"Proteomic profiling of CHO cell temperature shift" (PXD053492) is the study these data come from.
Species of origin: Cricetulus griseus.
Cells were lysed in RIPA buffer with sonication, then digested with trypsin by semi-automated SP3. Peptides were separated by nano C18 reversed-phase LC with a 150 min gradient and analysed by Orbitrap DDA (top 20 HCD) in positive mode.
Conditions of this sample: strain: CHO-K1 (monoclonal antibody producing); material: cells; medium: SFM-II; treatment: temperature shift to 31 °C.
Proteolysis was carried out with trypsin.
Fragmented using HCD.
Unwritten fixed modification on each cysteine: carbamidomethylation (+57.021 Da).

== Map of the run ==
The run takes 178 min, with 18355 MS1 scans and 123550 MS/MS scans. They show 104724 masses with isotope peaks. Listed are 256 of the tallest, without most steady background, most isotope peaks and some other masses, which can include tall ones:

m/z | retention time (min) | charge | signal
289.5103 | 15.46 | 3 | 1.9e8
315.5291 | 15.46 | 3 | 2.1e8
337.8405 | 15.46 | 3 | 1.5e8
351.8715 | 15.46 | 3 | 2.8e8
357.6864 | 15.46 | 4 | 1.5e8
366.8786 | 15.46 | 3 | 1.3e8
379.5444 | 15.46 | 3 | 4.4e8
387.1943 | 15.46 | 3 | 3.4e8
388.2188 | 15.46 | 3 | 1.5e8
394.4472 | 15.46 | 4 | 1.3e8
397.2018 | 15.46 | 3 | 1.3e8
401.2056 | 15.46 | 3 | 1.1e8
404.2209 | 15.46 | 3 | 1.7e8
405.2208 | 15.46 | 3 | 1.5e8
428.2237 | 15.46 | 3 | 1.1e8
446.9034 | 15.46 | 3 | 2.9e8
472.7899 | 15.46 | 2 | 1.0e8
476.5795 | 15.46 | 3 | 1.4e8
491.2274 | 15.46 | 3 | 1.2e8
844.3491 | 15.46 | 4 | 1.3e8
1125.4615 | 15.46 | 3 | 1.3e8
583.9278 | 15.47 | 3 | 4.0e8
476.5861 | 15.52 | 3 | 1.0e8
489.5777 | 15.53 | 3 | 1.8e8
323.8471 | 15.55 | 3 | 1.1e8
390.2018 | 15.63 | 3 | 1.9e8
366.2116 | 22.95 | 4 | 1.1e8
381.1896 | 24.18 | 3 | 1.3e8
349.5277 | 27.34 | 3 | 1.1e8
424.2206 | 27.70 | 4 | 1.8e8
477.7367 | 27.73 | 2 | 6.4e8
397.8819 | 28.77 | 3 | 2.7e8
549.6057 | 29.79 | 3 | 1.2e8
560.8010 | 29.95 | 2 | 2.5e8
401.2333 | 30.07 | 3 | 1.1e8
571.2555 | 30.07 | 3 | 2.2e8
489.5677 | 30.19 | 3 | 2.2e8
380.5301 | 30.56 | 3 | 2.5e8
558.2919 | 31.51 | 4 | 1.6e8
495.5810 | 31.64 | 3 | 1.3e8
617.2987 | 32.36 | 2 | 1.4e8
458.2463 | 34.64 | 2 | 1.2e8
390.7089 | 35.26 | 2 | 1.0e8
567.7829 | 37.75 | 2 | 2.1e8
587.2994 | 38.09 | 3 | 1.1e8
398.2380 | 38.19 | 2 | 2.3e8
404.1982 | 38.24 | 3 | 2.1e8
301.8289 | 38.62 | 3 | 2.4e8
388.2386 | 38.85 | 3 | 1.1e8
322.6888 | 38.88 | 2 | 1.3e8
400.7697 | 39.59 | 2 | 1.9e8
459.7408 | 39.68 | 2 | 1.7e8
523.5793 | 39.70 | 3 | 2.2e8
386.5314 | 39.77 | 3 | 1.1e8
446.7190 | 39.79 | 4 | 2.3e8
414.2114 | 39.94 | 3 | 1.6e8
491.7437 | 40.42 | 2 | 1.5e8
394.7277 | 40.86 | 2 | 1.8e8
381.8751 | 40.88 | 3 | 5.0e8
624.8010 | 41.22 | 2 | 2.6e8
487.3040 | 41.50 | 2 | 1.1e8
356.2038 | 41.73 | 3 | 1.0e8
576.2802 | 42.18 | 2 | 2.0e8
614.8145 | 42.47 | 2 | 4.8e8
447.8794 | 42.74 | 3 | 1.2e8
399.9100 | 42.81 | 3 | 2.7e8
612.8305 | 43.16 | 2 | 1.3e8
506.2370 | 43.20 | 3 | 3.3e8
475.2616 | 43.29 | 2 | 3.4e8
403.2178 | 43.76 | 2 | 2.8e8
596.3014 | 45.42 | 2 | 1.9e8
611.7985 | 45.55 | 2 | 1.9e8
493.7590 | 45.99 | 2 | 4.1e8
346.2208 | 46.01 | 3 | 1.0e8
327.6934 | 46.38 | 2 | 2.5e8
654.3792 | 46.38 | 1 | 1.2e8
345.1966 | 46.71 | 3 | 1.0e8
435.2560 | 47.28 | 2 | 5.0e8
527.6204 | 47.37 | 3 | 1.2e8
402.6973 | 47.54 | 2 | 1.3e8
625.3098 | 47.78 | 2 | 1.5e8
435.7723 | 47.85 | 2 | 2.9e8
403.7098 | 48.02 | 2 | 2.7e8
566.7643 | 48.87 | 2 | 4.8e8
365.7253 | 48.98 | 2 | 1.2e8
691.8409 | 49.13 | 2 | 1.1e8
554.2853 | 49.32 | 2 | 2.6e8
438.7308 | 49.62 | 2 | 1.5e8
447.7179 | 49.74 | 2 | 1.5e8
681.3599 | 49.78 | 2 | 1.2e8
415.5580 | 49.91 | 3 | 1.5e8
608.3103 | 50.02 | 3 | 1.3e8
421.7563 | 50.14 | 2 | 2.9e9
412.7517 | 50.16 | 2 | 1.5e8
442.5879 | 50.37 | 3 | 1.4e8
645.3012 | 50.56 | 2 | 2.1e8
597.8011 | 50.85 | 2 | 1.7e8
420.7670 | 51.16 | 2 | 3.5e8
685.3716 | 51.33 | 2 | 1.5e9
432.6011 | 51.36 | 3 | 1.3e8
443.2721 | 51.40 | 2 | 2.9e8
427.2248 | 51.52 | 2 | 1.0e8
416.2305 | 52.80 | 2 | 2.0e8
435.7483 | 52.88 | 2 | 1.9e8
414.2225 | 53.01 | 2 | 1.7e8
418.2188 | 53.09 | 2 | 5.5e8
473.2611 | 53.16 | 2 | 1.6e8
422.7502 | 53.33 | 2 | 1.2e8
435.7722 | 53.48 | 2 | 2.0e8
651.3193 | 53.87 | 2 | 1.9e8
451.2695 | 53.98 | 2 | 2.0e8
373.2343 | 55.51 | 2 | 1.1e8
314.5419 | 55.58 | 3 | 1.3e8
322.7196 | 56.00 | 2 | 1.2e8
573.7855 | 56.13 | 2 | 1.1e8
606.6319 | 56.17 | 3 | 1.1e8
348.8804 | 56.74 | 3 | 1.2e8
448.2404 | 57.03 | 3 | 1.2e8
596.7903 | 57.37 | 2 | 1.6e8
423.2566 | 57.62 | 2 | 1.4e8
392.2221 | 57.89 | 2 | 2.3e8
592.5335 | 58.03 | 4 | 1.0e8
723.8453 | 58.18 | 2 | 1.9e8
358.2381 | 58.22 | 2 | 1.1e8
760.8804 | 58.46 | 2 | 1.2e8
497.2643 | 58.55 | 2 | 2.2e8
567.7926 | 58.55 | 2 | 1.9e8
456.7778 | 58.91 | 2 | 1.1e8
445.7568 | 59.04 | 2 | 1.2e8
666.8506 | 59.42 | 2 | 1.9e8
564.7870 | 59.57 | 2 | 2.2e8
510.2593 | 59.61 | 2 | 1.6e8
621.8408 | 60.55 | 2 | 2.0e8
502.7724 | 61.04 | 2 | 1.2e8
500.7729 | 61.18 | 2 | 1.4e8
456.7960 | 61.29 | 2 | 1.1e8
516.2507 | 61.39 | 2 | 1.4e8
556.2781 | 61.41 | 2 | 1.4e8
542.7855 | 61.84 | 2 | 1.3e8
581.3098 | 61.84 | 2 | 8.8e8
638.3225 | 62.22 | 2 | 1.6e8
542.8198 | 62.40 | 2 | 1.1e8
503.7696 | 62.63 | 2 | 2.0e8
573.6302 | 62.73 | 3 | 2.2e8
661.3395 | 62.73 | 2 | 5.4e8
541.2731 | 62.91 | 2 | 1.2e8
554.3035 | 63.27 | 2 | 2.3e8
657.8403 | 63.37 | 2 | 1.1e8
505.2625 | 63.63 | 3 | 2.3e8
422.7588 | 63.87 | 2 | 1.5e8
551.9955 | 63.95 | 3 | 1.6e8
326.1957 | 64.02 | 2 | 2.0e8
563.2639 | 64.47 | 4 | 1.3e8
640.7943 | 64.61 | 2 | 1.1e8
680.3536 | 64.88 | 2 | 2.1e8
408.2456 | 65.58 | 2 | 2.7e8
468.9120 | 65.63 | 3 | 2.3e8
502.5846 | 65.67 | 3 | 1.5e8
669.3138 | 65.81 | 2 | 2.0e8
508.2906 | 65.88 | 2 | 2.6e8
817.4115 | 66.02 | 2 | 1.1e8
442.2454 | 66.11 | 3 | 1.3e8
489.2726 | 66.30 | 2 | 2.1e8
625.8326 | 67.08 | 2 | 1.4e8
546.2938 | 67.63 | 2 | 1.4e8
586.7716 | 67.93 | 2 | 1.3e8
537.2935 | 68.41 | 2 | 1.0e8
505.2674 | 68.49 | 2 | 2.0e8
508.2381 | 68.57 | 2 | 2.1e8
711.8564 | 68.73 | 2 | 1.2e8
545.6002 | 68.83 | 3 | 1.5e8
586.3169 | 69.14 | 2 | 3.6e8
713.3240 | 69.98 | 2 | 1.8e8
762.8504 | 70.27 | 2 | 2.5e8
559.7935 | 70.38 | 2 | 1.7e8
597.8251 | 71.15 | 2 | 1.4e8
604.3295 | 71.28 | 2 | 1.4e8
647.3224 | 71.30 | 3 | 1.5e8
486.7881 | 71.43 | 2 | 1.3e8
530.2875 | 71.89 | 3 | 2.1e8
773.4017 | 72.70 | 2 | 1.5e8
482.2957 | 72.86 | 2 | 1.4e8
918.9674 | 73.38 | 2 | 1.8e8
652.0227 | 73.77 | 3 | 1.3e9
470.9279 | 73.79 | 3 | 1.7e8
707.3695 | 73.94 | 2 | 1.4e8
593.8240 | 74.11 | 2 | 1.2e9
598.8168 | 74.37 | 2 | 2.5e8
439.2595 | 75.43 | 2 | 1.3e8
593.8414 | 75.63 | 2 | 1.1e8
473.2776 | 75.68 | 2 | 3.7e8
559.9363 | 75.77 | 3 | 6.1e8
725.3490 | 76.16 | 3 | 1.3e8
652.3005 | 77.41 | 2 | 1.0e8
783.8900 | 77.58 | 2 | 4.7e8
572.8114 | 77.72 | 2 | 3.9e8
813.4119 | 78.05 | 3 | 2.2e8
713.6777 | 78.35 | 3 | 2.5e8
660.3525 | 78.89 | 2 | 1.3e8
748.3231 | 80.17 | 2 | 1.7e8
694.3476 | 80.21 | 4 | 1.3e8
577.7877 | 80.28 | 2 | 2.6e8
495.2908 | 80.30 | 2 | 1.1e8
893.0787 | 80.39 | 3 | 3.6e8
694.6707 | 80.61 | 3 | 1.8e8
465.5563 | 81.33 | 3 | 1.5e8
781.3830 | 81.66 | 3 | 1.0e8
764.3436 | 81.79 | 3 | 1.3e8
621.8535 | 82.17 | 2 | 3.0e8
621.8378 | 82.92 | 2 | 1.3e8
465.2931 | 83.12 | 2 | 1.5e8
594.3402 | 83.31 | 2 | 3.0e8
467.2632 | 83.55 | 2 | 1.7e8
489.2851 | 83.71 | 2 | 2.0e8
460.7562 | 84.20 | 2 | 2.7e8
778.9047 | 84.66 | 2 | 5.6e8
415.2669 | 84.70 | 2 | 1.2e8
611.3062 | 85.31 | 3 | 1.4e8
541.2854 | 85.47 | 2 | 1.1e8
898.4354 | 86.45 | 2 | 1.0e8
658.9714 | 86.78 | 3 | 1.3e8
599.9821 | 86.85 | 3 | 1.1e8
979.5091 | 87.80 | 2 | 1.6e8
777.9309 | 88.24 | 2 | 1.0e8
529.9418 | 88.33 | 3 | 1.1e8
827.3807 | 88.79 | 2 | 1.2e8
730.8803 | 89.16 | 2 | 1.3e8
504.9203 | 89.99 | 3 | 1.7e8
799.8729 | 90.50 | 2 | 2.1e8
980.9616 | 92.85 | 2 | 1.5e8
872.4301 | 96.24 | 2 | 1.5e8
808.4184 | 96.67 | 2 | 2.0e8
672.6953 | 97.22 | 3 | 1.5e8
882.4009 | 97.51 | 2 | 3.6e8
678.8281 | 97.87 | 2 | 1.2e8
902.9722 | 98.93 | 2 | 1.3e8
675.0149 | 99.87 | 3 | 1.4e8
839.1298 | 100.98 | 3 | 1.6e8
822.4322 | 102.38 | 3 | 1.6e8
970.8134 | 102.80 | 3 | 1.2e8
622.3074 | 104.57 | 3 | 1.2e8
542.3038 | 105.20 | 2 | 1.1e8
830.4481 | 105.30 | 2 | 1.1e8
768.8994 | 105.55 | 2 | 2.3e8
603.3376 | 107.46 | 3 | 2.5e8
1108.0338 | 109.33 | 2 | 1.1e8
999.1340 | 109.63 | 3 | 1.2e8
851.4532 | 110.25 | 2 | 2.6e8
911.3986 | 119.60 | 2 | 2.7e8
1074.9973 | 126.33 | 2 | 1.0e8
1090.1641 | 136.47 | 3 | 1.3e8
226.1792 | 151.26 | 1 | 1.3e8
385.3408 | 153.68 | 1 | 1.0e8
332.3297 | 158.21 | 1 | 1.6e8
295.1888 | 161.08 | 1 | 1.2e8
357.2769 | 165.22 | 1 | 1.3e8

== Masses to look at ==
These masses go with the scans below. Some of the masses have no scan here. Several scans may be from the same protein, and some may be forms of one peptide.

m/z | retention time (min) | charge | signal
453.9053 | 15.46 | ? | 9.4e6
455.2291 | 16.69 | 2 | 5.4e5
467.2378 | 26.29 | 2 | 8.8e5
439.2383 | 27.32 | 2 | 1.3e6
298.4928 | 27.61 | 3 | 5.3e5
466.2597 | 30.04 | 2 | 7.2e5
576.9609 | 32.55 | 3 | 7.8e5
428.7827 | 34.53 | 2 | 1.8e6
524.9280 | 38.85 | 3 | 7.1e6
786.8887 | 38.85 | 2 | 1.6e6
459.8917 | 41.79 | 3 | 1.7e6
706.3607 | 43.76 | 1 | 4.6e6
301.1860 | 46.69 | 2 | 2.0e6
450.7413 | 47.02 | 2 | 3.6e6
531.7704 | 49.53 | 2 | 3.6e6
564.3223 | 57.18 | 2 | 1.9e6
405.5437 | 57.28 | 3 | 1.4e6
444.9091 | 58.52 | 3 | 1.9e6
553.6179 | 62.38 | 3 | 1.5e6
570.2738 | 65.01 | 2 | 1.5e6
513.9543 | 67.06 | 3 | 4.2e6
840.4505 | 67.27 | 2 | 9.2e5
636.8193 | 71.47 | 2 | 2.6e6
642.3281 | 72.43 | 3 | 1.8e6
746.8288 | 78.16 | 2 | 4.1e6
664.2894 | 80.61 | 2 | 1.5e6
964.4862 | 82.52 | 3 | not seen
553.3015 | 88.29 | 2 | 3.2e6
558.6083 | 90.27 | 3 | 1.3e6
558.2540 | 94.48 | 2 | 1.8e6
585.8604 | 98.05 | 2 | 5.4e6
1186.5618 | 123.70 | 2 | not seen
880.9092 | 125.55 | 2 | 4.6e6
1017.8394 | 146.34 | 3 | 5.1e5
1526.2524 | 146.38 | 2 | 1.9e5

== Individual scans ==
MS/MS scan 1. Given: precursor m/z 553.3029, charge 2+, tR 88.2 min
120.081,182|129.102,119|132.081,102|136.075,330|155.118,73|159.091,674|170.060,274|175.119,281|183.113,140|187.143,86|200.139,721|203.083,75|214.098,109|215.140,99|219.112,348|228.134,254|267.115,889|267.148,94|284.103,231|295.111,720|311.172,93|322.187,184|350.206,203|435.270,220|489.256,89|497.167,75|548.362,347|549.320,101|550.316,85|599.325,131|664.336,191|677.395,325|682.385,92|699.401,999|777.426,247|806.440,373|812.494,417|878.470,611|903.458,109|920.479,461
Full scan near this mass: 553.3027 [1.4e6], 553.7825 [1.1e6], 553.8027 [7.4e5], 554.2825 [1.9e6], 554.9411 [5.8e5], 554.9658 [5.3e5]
Ions assigned: 175.119 y1, 322.187 y2, 549.320 y4, 664.336 y5, 777.426 y6, 878.470 y7, 228.134 b2, 311.172 b3-H2O, 200.139 a2, 120.081 imm. F
Peptide call: NLTLDQVFR
Confidence: secure
Protein: PEST proteolytic signal-containing nuclear protein (I79_013801, G3HSH0)

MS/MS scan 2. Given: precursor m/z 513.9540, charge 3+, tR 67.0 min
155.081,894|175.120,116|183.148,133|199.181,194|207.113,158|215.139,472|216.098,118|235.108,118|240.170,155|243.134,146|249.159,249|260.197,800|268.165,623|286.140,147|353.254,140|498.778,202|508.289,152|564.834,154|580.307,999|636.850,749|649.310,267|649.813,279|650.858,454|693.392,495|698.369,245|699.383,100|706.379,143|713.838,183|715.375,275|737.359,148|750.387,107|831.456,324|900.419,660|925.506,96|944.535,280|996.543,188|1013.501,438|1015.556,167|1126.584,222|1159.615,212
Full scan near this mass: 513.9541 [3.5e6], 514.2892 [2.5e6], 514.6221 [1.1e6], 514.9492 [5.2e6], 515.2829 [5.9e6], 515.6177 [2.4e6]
Ions assigned: 260.197 y2, 698.369 y6, 925.506 y8, 996.543 y9, 498.778 y9 2+, 1159.615 y10, 580.307 y10 2+, 636.850 y11 2+, 693.392 y12 2+, 155.081 b2, 268.165 b3, 240.170 a3, 207.113 internal-YA-CO, 235.108 internal-YA
Peptide call: GPLLYAARPPEDLK
Confidence: secure
Protein: Leucine rich repeat containing 47 (A0A8C2M7L6)

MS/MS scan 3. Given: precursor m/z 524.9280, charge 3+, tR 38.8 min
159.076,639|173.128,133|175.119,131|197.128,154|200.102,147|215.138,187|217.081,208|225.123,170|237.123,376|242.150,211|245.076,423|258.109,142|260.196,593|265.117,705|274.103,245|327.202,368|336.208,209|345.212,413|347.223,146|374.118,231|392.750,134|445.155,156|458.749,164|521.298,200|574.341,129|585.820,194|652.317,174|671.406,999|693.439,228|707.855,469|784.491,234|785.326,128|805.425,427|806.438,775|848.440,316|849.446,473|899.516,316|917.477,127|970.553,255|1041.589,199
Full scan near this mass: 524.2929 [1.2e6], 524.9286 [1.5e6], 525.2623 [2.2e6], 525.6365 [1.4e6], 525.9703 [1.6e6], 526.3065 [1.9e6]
Ions assigned: 345.212 y3, 671.406 y6, 336.208 y6 2+, 784.491 y7, 392.750 y7 2+, 899.516 y8, 970.553 y9, 1041.589 y10, 521.298 y10 2+, 585.820 y11 2+, 707.855 y13 2+, 159.076 b2, 274.103 b3, 327.202 y3-H2O, 217.081 internal-DE-CO, 245.076 internal-DE, 258.109 internal-AAD, 374.118 internal-DEE, 445.155 internal-ADEE
Peptide call: SADEEAADLPTKPTK
Confidence: secure
Protein: PEST proteolytic signal-containing nuclear protein (I79_013801, G3HSH0)

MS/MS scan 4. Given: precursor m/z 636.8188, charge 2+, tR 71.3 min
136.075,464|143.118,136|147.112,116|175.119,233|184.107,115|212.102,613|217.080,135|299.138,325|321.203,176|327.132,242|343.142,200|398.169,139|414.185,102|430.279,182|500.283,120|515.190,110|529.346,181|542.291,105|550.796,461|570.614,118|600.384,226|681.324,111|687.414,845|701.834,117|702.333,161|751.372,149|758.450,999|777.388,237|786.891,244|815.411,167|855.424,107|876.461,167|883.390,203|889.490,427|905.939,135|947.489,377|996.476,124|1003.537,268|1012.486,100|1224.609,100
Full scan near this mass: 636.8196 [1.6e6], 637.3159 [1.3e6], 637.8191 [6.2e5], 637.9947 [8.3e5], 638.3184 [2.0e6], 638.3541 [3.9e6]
Ions assigned: 175.119 y1, 430.279 y4, 529.346 y5, 600.384 y6, 687.414 y7, 758.450 y8, 889.490 y9, 1003.537 y10, 550.796 y11 2+, 515.190 b5, 184.107 internal-PN-CO, 212.102 internal-PN, 327.132 internal-DPN, 343.142 internal-PNM
Peptide call: GDPNMASAVAAIR
Confidence: secure
Protein: Translation initiation factor eIF2B subunit alpha (Eif2b1, A0A8C2MXF7)

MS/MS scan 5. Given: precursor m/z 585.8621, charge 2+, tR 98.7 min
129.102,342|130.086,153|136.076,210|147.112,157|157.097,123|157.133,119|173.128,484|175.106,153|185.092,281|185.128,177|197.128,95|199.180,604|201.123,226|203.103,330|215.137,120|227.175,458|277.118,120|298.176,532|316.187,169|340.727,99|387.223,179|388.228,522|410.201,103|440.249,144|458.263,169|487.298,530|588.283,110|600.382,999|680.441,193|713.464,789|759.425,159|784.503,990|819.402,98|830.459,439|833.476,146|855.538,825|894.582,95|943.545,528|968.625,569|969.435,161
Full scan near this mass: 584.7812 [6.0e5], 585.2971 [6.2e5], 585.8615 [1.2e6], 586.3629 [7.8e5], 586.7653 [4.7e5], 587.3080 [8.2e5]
Ions assigned: 388.228 y4, 487.298 y5, 600.382 y6, 713.464 y7, 784.503 y8, 855.538 y9, 968.625 y10, 203.103 b2, 316.187 b3, 387.223 b4, 458.263 b5, 185.092 b2-H2O, 298.176 b3-H2O, 440.249 b5-H2O, 175.106 a2, 129.102 internal-VG-CO, 157.097 internal-VG, 157.133 internal-LA-CO, 185.128 internal-LA, 197.128 internal-TL-H2O, 199.180 internal-II-CO, 215.137 internal-TL, 227.175 internal-II
Peptide call: TTLAAIIVGVGR
Confidence: secure
Protein: peptidylprolyl isomerase (Fkbp10, G3HLV1)

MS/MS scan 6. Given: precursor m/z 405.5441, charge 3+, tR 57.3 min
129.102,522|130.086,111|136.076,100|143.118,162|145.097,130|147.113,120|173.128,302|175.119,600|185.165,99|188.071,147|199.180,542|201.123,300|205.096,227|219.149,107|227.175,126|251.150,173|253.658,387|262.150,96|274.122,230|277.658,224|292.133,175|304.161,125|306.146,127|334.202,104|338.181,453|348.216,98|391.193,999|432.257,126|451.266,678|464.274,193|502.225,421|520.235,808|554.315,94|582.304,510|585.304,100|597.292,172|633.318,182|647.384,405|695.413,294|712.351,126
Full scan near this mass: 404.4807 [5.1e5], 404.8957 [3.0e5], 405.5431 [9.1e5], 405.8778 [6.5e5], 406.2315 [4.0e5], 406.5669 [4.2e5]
Ions assigned: 175.119 y1, 304.161 y2, 391.193 y3, 520.235 y4, 633.318 y5, 201.123 b2, 338.181 b3, 451.266 b4, 582.304 b5, 502.225 y4-H2O, 173.128 a2, 251.150 internal-LH
Peptide call: SLHLMLESER
Confidence: secure
Protein: Transport and Golgi organization protein 1 homolog (Mia3, A0A9J7JJW1)

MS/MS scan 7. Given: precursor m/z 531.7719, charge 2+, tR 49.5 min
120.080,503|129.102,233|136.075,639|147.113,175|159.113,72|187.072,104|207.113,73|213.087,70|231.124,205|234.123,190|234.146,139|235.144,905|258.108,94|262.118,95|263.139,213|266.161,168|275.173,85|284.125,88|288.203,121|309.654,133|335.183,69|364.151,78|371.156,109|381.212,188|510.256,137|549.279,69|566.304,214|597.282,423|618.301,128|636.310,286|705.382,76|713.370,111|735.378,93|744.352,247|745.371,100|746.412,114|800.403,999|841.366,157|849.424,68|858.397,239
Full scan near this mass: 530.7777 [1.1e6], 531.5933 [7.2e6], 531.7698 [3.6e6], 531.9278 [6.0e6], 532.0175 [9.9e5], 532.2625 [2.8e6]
Ions assigned: 147.113 y1, 275.173 y3, 566.304 y6, 713.370 y7, 800.403 y8, 263.139 b2, 129.102 y1-H2O, 549.279 y6-NH3, 235.144 a2, 120.080 imm. F, 136.075 imm. Y
Peptide call: YVSFGPHAGK
Confidence: secure
Protein: Large ribosomal subunit protein eL14 (Rpl14, A0A8C2L675)

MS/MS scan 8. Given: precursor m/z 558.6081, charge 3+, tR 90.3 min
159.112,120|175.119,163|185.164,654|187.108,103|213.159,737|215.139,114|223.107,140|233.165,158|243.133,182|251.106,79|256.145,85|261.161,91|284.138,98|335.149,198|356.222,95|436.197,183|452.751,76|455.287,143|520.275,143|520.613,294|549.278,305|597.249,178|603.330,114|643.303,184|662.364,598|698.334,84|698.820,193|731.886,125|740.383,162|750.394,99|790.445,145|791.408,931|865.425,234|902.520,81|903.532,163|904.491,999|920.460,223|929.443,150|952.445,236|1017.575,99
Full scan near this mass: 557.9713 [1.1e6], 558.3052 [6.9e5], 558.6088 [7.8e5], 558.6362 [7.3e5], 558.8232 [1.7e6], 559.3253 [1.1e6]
Ions assigned: 175.119 y1, 740.383 y6, 520.275 y9 2+, 643.303 y11 2+, 261.161 b2, 698.334 y12-H2O 2+, 698.820 y12-NH3 2+, 233.165 a2
Peptide call: IFQMDEGLSHIMPR
Confidence: probable
Protein: Ubiquitin carboxyl-terminal hydrolase (Usp4, A0A8C2LTD4)
Likely co-fragmented peptide: VLIEILCTR (2+, m/z 558.82): 213.159 b2, 436.197 y3, 455.287 b4, 549.278 y4, 662.364 y5, 791.408 y6, 904.491 y7, 1017.575 y8

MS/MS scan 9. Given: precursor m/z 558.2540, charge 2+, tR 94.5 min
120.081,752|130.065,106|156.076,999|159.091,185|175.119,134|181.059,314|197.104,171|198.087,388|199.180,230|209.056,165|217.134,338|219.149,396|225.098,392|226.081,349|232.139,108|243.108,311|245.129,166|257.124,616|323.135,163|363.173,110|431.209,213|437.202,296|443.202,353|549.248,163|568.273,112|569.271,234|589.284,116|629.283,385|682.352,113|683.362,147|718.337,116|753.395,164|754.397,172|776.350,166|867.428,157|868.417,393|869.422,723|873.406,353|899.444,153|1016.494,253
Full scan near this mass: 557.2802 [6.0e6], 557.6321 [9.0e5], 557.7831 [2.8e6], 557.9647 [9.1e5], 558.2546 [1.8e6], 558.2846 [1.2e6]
Ions assigned: 156.076 y1, 257.124 y2, 443.202 y3, 629.283 y4, 776.350 y5, 873.406 y6, 437.202 y6 2+, 243.108 b2, 225.098 b2-H2O, 226.081 b2-NH3, 323.135 b3-NH3, 549.248 prec-H2O 2+, 217.134 internal-PF-CO, 245.129 internal-PF, 431.209 internal-PFW, 718.337 internal-PFWWT, 120.081 imm. F, 159.091 imm. W
Peptide call: QNPFWWTH
Confidence: secure
Protein: Pre-mRNA-processing-splicing factor 8 (Prpf8, A0A9J7GDA7)

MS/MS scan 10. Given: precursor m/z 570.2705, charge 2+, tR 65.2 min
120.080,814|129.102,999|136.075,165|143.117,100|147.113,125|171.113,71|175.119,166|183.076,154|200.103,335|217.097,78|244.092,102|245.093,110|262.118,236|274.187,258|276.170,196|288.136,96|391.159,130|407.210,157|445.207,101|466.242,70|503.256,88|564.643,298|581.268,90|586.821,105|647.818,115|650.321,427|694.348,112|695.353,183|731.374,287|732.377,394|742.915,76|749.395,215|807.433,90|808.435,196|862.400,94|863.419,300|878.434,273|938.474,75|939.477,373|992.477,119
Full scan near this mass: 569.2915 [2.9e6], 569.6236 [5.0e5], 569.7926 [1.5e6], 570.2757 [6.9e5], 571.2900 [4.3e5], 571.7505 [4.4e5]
Ions assigned: 175.119 y1, 274.187 y2, 503.256 y4, 650.321 y5, 749.395 y6, 878.434 y7, 992.477 y8, 262.118 b2, 391.159 b3, 245.093 b2-NH3, 244.092 internal-NE, 120.080 imm. F
Peptide call: FNEVFNDVR
Confidence: probable
Protein: F-actin-capping protein subunit alpha (Capza2, A0A8C2MZV0)

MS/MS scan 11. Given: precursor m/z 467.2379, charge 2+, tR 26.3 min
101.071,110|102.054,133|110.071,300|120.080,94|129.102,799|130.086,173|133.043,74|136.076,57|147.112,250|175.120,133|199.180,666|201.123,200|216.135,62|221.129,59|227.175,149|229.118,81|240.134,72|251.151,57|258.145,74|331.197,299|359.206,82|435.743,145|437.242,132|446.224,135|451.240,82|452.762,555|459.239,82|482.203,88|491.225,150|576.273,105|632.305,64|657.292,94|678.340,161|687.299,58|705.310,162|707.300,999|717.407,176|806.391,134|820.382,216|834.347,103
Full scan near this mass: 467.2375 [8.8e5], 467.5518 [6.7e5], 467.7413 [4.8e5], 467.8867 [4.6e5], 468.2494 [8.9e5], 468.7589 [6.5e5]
Ions assigned: 147.112 y1, 331.197 y3, 491.225 y4, 707.300 y6, 820.382 y7, 227.175 b2, 129.102 y1-H2O, 130.086 y1-NH3, 216.135 y2-H2O, 199.180 a2, 102.054 imm. E, 133.043 imm. C(cam)
Peptide call: IISECPSK
Confidence: secure
Protein: PEST proteolytic signal-containing nuclear protein (I79_013801, G3HSH0)

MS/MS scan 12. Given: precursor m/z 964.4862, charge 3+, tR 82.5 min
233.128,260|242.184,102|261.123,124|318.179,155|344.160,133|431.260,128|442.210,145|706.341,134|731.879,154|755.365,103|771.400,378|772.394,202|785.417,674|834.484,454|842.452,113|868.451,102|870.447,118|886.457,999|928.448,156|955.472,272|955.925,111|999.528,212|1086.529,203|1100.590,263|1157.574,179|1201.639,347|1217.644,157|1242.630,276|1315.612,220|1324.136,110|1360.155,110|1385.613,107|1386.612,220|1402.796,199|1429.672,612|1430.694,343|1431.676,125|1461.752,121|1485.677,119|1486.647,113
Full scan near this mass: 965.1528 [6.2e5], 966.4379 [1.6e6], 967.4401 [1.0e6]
Ions assigned: no assignments
Peptide call: no reliable match
A peptide near this m/z would explain some peaks: IVQTYHVNMAGTNPYTTITPQEINGK (3+, m/z 964.15): 318.179 y3, 431.260 y4, 785.417 y7, 1100.590 y10, 1157.574 b10, 1201.639 y11, 1461.752 y13

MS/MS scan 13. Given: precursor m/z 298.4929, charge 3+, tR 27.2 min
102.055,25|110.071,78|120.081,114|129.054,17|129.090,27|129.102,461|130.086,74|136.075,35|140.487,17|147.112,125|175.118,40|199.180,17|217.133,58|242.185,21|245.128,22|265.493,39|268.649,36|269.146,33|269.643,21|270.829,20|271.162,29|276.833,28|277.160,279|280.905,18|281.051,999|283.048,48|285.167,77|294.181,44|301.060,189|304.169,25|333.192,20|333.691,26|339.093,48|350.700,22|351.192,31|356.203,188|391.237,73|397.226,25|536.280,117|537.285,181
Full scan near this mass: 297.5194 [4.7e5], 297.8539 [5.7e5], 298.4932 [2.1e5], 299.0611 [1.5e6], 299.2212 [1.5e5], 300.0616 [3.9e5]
Ions assigned: 147.112 y1, 294.181 y2, 391.237 y3, 285.167 b2, 356.203 b3, 129.102 y1-H2O, 130.086 y1-NH3, 277.160 prec-CH4SO 3+, 120.081 imm. F
Peptide call: RQAM[Oxidation]PFK
Confidence: secure
Protein: Large ribosomal subunit protein eL14 (Rpl14, A0A8C2L675)

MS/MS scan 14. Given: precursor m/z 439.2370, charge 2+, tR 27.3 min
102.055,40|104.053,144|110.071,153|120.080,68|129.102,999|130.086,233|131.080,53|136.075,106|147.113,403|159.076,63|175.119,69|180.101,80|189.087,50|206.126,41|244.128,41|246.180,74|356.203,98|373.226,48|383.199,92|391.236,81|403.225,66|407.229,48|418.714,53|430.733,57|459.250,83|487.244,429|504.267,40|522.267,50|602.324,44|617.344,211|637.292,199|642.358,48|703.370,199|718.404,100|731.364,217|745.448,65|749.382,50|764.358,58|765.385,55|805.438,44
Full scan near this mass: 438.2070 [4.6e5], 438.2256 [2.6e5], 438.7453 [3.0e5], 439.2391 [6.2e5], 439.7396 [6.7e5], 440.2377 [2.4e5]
Relative to scan 13, the neutral mass is about 16.00 Da lighter. Recurring here: that scan's b3, y1 and y3.
Ions assigned: 147.113 y1, 391.236 y3, 356.203 b3, 487.244 b4, 244.128 b4 2+, 731.364 b6, 129.102 y1-H2O, 130.086 y1-NH3, 459.250 a4, 703.370 a6, 104.053 imm. M, 120.080 imm. F
Peptide call: RQAMPFK
Confidence: favoured
Protein: Large ribosomal subunit protein eL14 (Rpl14, A0A8C2L675), if the peptide is right

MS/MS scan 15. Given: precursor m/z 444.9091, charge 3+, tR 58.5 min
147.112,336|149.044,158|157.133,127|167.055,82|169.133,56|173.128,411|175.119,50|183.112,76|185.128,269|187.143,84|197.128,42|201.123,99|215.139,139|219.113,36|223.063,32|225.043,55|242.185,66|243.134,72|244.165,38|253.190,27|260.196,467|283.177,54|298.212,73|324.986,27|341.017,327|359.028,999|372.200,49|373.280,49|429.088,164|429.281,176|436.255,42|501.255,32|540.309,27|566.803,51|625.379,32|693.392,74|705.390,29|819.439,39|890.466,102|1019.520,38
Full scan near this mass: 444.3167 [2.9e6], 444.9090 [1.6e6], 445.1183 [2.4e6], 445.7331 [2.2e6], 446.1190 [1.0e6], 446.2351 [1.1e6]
Ions assigned: 147.112 y1, 429.281 y4, 705.390 y6, 819.439 y7, 890.466 y8, 1019.520 y9, 566.803 y10 2+, 201.123 b2, 540.309 y5-H2O, 501.255 y9-H2O 2+, 183.112 b2-H2O, 173.128 a2, 283.177 internal-PGK
Peptide call: SLLEANFEPGKK
Confidence: secure
Protein: Ubiquitin carboxyl-terminal hydrolase 47 (Usp47, A0A9J7FV92)

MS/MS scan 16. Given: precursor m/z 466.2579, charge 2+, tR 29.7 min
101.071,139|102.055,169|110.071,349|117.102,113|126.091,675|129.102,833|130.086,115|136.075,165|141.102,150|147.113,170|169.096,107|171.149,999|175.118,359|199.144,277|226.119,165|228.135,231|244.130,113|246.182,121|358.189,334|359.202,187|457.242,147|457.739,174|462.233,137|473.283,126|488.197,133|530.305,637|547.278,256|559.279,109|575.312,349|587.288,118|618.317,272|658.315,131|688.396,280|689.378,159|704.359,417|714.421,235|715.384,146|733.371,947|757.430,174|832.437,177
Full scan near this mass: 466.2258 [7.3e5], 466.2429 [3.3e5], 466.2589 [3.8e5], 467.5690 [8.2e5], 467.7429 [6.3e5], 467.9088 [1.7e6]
Ions assigned: 147.113 y1, 246.182 y2, 733.371 y7, 832.437 y8, 199.144 b2, 129.102 y1-H2O, 130.086 y1-NH3, 358.189 y7-H2O 2+, 171.149 a2, 457.739 prec-NH3 2+, 102.055 imm. E
Peptide call: VVSAAEEVK
Confidence: secure
Protein: Transport and Golgi organization protein 1 homolog (Mia3, A0A9J7JJW1)

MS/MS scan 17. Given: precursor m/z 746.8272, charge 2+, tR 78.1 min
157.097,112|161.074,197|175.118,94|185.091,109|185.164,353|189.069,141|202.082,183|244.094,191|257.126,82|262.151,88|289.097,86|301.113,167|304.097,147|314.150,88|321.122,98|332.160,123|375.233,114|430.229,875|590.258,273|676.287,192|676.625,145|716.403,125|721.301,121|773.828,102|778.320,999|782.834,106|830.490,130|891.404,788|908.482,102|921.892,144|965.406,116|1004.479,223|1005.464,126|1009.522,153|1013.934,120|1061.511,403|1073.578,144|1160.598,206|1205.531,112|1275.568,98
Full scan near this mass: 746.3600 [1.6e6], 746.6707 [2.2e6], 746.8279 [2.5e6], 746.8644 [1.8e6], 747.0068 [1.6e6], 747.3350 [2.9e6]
Ions assigned: 430.229 y4, 590.258 y5, 721.301 y6, 778.320 y7, 891.404 y8, 1004.479 y9, 1061.511 y10, 189.069 b2, 304.097 b3, 161.074 a2, 244.094 internal-DQ, 301.113 internal-DQG
Peptide call: GMDQGLLGMCPGEK
Confidence: secure
Protein: peptidylprolyl isomerase (Fkbp10, G3HLV1)

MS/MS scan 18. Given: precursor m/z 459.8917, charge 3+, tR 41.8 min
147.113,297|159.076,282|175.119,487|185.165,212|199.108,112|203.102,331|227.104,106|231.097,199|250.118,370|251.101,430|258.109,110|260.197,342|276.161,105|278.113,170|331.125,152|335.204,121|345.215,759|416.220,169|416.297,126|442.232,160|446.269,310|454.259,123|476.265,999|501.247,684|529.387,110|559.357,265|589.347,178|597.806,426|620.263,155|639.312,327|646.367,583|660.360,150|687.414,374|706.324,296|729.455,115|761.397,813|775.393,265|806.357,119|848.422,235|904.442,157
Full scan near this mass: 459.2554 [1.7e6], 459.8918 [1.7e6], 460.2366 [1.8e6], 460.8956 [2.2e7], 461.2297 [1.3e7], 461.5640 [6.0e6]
Ions assigned: 175.119 y1, 416.297 y3, 660.360 y5, 775.393 y6, 904.442 y7, 501.247 y8 2+, 278.113 b2, 250.118 a2
Peptide call: NYVPEDEDLKR
Confidence: secure
Protein: Coiled-coil domain containing 12 (Ccdc12, G3HKS3)

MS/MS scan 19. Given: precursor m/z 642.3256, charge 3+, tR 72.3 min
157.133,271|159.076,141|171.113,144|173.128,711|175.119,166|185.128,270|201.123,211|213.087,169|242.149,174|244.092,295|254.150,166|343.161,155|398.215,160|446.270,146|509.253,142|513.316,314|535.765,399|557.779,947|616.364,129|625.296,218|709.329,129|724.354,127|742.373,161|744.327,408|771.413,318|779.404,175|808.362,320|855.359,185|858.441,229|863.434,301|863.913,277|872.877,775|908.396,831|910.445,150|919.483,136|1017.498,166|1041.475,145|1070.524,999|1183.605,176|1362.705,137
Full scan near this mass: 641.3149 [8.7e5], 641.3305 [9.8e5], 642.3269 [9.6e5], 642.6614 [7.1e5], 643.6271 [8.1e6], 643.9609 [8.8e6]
Ions assigned: 398.215 y3, 771.413 y6, 858.441 y7, 1070.524 y9, 535.765 y9 2+, 1183.605 y10, 159.076 b2, 742.373 b7, 254.150 b3-H2O, 625.296 b6-H2O, 724.354 b7-H2O, 343.161 internal-ENV
Peptide call: ASIQENVLPDSPLYHNK
Confidence: probable
Protein: Sphingomyelin phosphodiesterase 4 (Smpd4, A0A8C2QLT4)

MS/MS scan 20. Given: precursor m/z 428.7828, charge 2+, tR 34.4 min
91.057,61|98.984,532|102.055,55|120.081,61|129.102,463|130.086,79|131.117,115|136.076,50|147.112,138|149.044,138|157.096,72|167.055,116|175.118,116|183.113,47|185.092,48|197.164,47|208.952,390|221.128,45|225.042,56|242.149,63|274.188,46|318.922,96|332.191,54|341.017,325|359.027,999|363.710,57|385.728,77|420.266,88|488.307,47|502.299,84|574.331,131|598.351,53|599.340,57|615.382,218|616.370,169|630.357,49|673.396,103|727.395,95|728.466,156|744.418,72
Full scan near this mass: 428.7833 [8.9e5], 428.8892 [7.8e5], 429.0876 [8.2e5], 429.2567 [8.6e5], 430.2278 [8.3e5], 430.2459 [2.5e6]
Ions assigned: 175.118 y1, 274.188 y2, 502.299 y4, 615.382 y5, 728.466 y6, 598.351 y5-NH3, 420.266 prec-NH3 2+
Peptide call: KLIDIVR
Confidence: probable
Other possibilities: KLLGLGQK [outside chance]
Protein: Zinc finger protein (H671_4g11517, A0A061I8V9)

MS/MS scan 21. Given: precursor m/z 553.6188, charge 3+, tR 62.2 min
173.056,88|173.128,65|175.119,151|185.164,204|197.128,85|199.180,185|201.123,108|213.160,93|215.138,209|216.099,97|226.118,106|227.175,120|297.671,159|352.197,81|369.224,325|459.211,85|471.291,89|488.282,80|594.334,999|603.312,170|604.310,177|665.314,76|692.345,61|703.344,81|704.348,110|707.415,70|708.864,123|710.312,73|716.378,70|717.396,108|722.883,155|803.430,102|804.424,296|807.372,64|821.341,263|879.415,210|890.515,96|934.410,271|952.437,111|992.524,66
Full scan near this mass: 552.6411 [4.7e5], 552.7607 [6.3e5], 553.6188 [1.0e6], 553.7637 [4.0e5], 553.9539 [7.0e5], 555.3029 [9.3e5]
Ions assigned: 175.119 y1, 369.224 y3, 594.334 y5, 297.671 y5 2+, 707.415 y6, 708.864 y12 2+, 459.211 b4, 952.437 b8, 352.197 y3-NH3, 821.341 b7-H2O, 215.138 a2, 173.128 internal-IS-CO, 199.180 internal-LI-CO, 201.123 internal-IS, 226.118 internal-PQ, 227.175 internal-LI
Peptide call: EISEEHNLIPQPPR
Confidence: probable
Protein: DNA polymerase delta subunit 2 (Pold2, A0A9J7EZU6)

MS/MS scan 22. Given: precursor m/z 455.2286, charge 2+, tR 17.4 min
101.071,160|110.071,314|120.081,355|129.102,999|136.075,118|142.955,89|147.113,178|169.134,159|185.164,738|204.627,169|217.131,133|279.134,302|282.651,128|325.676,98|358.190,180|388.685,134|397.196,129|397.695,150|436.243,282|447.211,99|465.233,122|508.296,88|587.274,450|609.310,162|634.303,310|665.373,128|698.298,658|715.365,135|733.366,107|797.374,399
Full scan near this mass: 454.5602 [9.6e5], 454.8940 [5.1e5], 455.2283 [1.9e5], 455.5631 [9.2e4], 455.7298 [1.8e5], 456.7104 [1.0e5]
Ions assigned: no assignments
Peptide call: unknown

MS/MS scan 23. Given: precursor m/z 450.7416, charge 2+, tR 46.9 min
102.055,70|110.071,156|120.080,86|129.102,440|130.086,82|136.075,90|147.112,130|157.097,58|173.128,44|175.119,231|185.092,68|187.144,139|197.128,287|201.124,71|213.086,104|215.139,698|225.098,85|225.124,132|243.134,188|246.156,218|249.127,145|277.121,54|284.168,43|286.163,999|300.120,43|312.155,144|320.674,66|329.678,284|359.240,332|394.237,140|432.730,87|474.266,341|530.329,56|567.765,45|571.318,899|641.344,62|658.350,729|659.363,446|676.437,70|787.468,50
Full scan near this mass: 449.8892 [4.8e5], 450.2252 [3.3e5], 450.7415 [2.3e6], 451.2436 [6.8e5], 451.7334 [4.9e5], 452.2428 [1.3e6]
Ions assigned: 175.119 y1, 246.156 y2, 359.240 y3, 474.266 y4, 571.318 y5, 286.163 y5 2+, 658.350 y6, 329.678 y6 2+, 243.134 b2, 320.674 y6-H2O 2+, 225.124 b2-H2O, 312.155 b3-H2O, 102.055 a1, 215.139 a2, 157.097 internal-SP-CO, 173.128 internal-LS-CO, 185.092 internal-SP, 201.124 internal-LS, 213.086 internal-PD, 300.120 internal-SPD
Peptide call: ELSPDIAR
Confidence: secure
Protein: Leucine rich repeat containing 47 (A0A8C2M7L6)

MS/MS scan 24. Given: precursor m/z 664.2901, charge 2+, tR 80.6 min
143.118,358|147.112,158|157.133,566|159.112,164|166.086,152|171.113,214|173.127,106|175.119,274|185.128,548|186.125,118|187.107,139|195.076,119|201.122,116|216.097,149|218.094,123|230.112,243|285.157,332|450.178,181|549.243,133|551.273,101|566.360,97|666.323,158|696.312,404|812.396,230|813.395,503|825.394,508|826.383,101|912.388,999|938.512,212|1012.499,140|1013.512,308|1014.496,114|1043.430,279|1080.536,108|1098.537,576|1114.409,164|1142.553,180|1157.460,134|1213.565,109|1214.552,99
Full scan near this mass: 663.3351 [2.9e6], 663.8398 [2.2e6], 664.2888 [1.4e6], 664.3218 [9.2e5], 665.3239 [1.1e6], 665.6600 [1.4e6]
Ions assigned: 175.119 y1, 450.178 y3, 549.243 y4, 696.312 y5, 912.388 y7, 1043.430 y8, 1157.460 y9, 171.113 b2, 285.157 b3, 143.118 a2
Peptide call: GLNMSEFVCDR
Confidence: secure
Protein: Ubiquitin carboxyl-terminal hydrolase (Usp4, A0A8C2LTD4)

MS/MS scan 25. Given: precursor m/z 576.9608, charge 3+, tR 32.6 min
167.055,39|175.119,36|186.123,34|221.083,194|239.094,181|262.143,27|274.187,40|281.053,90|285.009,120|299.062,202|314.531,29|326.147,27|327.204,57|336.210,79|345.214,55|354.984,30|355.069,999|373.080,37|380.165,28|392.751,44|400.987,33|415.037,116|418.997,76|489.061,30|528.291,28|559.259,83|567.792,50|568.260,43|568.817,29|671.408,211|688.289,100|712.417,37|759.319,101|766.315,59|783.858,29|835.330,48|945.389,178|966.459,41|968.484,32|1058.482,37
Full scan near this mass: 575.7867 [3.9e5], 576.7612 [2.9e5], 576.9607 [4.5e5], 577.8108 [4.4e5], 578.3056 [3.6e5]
Compared with scan 3, this peptide measures about 156.10 Da heavier. Shared peaks include scan 3's y3, y6, y6 2+ and y7 2+.
Ions assigned: 345.214 y3, 671.408 y6, 336.210 y6 2+, 392.751 y7 2+, 688.289 b6, 759.319 b7, 380.165 b7 2+, 945.389 b9, 1058.482 b10, 327.204 y3-H2O
Peptide call: RSADEEAADLPTKPTK
Confidence: probable
Protein: PEST proteolytic signal-containing nuclear protein (I79_013801, G3HSH0)

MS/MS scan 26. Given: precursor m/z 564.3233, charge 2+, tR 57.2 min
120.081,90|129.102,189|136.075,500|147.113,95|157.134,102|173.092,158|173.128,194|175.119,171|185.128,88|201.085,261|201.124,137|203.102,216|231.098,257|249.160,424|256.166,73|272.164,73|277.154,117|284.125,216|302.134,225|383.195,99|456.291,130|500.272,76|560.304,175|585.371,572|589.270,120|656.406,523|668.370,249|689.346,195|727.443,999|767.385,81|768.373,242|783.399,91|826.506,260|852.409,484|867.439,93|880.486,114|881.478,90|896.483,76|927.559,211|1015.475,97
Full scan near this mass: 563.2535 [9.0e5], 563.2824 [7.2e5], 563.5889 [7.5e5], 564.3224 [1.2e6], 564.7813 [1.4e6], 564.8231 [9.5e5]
Ions assigned: 175.119 y1, 585.371 y5, 656.406 y6, 727.443 y7, 826.506 y8, 927.559 y9, 201.085 b2, 302.134 b3, 284.125 b3-H2O, 383.195 b4-H2O, 173.092 a2, 173.128 internal-TV-CO, 201.124 internal-TV, 203.102 internal-ET-CO, 231.098 internal-ET
Peptide call: AETVAAPITVR
Confidence: secure
Protein: Ubiquitin carboxyl-terminal hydrolase 47 (Usp47, A0A9J7FV92)
Likely co-fragmented peptide: LYYEGLQDK (2+, m/z 564.78): 147.113 y1, 277.154 b2, 560.304 y5, 689.346 y6, 852.409 y7, 1015.475 y8

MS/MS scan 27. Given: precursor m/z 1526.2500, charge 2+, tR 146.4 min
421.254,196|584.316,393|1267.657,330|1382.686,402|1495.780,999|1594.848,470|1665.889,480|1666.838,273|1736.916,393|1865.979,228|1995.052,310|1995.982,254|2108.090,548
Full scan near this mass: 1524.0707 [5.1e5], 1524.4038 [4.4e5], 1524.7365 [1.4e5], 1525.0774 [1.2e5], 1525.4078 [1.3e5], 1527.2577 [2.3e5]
Ions assigned: 421.254 y3, 584.316 y4, 1267.657 y10, 1382.686 y11, 1495.780 y12, 1594.848 y13, 1665.889 y14, 1736.916 y15, 1865.979 y16, 2108.090 y18
Peptide call: DLGTQENSVLEEAAVLDDVQDLIYFVR
Confidence: probable
Protein: Transport and Golgi organization protein 1 homolog (Mia3, A0A9J7JJW1)

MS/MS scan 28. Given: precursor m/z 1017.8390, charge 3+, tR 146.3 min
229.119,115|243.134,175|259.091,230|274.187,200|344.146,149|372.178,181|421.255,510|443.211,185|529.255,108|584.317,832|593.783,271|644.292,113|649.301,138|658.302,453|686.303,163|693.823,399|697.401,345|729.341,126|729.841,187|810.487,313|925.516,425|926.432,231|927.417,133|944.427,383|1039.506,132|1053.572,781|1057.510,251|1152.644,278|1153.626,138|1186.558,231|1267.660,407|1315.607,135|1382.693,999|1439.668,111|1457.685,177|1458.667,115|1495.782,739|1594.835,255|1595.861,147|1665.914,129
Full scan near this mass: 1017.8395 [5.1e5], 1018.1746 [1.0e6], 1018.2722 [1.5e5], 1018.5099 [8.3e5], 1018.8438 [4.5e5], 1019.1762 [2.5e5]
The same neutral mass as scan 27, in a different charge state and at about the same time. The peaks in common include that scan's y3, y4, y10, y11, y12 and y13.
Ions assigned: 274.187 y2, 421.255 y3, 584.317 y4, 697.401 y5, 810.487 y6, 925.516 y7, 1053.572 y8, 1152.644 y9, 1267.660 y10, 1382.693 y11, 1495.782 y12, 1594.835 y13, 229.119 b2, 644.292 b6, 944.427 b9, 1057.510 b10, 1186.558 b11, 1315.607 b12, 1457.685 b14, 926.432 b9-H2O, 927.417 b9-NH3, 1039.506 b10-H2O, 1439.668 b14-H2O, 243.134 internal-LE, 259.091 internal-EE, 344.146 internal-LDD, 372.178 internal-LEE, 443.211 internal-LEEA
Peptide call: DLGTQENSVLEEAAVLDDVQDLIYFVR
Confidence: secure
Protein: Transport and Golgi organization protein 1 homolog (Mia3, A0A9J7JJW1)

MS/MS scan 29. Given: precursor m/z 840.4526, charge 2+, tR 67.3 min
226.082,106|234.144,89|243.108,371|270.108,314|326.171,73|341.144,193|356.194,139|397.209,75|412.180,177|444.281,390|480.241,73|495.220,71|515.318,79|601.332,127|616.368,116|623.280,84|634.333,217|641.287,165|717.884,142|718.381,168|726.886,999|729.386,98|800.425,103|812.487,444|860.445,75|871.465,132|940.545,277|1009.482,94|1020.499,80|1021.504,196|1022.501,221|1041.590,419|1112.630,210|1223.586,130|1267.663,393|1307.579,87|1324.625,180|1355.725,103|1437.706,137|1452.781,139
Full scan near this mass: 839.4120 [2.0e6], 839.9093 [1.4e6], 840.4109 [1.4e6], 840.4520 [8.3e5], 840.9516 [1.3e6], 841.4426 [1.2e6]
Ions assigned: 234.144 y2, 444.281 y4, 515.318 y5, 616.368 y6, 812.487 y8, 940.545 y10, 1041.590 y11, 1112.630 y12, 1355.725 y15, 1452.781 y16, 726.886 y16 2+, 717.884 y16-H2O 2+, 718.381 y16-NH3 2+, 270.108 internal-PGD, 341.144 internal-PGDA, 412.180 internal-PGDAA
Peptide call: AGVPGDAATGAPVTAPLSK
Confidence: secure
Protein: Serine/threonine-protein kinase PLK (Plk1, G3IN30)

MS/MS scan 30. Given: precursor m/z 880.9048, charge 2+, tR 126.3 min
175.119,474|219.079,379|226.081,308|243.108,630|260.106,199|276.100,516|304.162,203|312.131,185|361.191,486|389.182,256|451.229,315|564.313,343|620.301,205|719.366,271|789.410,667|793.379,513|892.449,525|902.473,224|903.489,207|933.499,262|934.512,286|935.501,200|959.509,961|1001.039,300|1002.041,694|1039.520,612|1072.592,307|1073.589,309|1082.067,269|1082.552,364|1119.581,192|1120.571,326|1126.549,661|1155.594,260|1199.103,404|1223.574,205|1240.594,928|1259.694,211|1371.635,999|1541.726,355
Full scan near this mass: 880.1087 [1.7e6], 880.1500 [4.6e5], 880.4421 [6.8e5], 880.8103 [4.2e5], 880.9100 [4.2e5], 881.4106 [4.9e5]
Ions assigned: no assignments
Peptide call: none found

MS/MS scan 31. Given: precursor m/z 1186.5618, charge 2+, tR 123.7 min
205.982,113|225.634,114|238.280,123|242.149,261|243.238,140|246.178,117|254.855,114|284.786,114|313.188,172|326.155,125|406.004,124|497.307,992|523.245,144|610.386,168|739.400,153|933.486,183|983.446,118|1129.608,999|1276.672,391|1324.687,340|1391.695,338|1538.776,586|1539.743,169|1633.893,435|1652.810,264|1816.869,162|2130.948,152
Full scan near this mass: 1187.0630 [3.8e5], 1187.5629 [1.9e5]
Ions assigned: 246.178 y2, 497.307 y5, 610.386 y6, 933.486 y8, 1129.608 y10, 1276.672 y11, 1391.695 y12, 1538.776 y13, 1652.810 y14, 2130.948 y18, 242.149 b2, 313.188 b3
Peptide call: LQAEDYNFDFPVCYLPGPVK
Confidence: secure
Protein: Sphingomyelin phosphodiesterase 4 (Smpd4, A0A8C2QLT4)

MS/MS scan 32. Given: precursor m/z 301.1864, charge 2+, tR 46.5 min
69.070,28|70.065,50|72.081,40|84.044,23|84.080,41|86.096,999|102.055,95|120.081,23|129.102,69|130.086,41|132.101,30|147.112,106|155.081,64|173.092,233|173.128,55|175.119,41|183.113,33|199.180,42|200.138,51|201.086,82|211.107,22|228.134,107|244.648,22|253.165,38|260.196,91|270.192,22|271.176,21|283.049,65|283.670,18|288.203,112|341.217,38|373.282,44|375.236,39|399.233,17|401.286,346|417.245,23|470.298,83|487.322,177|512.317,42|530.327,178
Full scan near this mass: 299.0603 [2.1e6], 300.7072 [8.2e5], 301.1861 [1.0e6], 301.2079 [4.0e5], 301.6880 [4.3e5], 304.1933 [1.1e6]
Ions assigned: no assignments
Peptide call: not identified

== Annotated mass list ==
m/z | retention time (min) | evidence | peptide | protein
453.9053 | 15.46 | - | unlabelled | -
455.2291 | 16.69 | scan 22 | unlabelled | -
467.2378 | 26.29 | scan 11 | IISECPSK | PEST proteolytic signal-containing nuclear protein (G3HSH0)
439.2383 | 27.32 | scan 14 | RQAMPFK (uncertain) | Rpl14, if the peptide is right
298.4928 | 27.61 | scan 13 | RQAM[Oxidation]PFK | Rpl14
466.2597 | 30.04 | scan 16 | VVSAAEEVK | Mia3
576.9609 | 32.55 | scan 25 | RSADEEAADLPTKPTK | PEST proteolytic signal-containing nuclear protein (G3HSH0)
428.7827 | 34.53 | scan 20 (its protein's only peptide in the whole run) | KLIDIVR | Zinc finger protein (A0A061I8V9) (rests on one peptide)
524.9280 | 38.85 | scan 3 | SADEEAADLPTKPTK | PEST proteolytic signal-containing nuclear protein (G3HSH0)
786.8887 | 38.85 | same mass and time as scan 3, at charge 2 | SADEEAADLPTKPTK | PEST proteolytic signal-containing nuclear protein (G3HSH0)
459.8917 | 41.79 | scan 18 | NYVPEDEDLKR | Ccdc12
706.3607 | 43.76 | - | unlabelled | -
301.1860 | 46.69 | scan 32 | unlabelled | -
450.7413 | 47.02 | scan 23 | ELSPDIAR | Leucine rich repeat containing 47 (A0A8C2M7L6)
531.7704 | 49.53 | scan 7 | YVSFGPHAGK | Rpl14
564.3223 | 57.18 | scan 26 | AETVAAPITVR | Usp47
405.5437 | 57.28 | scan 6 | SLHLMLESER | Mia3
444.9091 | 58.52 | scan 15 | SLLEANFEPGKK | Usp47
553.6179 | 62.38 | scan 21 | EISEEHNLIPQPPR | Pold2
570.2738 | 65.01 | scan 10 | FNEVFNDVR | Capza2
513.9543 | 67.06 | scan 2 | GPLLYAARPPEDLK | Leucine rich repeat containing 47 (A0A8C2M7L6)
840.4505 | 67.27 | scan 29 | AGVPGDAATGAPVTAPLSK | Plk1
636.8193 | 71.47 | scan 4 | GDPNMASAVAAIR | Eif2b1
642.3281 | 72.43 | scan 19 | ASIQENVLPDSPLYHNK | Smpd4
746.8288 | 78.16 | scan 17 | GMDQGLLGMCPGEK | Fkbp10
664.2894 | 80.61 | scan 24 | GLNMSEFVCDR | Usp4
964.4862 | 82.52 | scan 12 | unlabelled | -
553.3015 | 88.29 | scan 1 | NLTLDQVFR | PEST proteolytic signal-containing nuclear protein (G3HSH0)
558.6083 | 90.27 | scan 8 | IFQMDEGLSHIMPR | Usp4
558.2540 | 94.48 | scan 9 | QNPFWWTH | Prpf8
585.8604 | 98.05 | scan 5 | TTLAAIIVGVGR | Fkbp10
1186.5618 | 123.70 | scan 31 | LQAEDYNFDFPVCYLPGPVK | Smpd4
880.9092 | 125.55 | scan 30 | unlabelled | -
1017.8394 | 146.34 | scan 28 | DLGTQENSVLEEAAVLDDVQDLIYFVR | Mia3
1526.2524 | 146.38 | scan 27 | DLGTQENSVLEEAAVLDDVQDLIYFVR | Mia3

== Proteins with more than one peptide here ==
- Scans 1, 3, 11 and 25: 4 peptides of PEST proteolytic signal-containing nuclear protein (I79_013801, G3HSH0). These scans cover residues 124-131, 355-363 and 435-450 of its 525 residues.
- Scans 2 and 23: 2 peptides of Leucine rich repeat containing 47 (A0A8C2M7L6). These scans cover residues 254-261 and 443-456 of its 640 residues.
- Scans 5 and 17: 2 peptides of peptidylprolyl isomerase (Fkbp10, G3HLV1). These scans cover residues 85-96 and 212-225 of its 581 residues.
- Scans 6, 16, 27 and 28: 3 peptides of Transport and Golgi organization protein 1 homolog (Mia3, A0A9J7JJW1). These scans cover residues 970-996, 1313-1322 and 1587-1595 of its 1957 residues.
- Scans 7 and 13: 2 peptides of Large ribosomal subunit protein eL14 (Rpl14, A0A8C2L675). These scans cover residues 14-23 and 47-53 of its 213 residues. Scan 14 may belong here too.
- Scans 8 and 24: 2 peptides of Ubiquitin carboxyl-terminal hydrolase (Usp4, A0A8C2LTD4). These scans cover residues 546-559 and 847-857 of its 963 residues.
- Scans 15 and 26: 2 peptides of Ubiquitin carboxyl-terminal hydrolase 47 (Usp47, A0A9J7FV92). These scans cover residues 91-102 and 725-735 of its 1375 residues.
- Scans 19 and 31: 2 peptides of Sphingomyelin phosphodiesterase 4 (Smpd4, A0A8C2QLT4). These scans cover residues 141-177 of its 864 residues.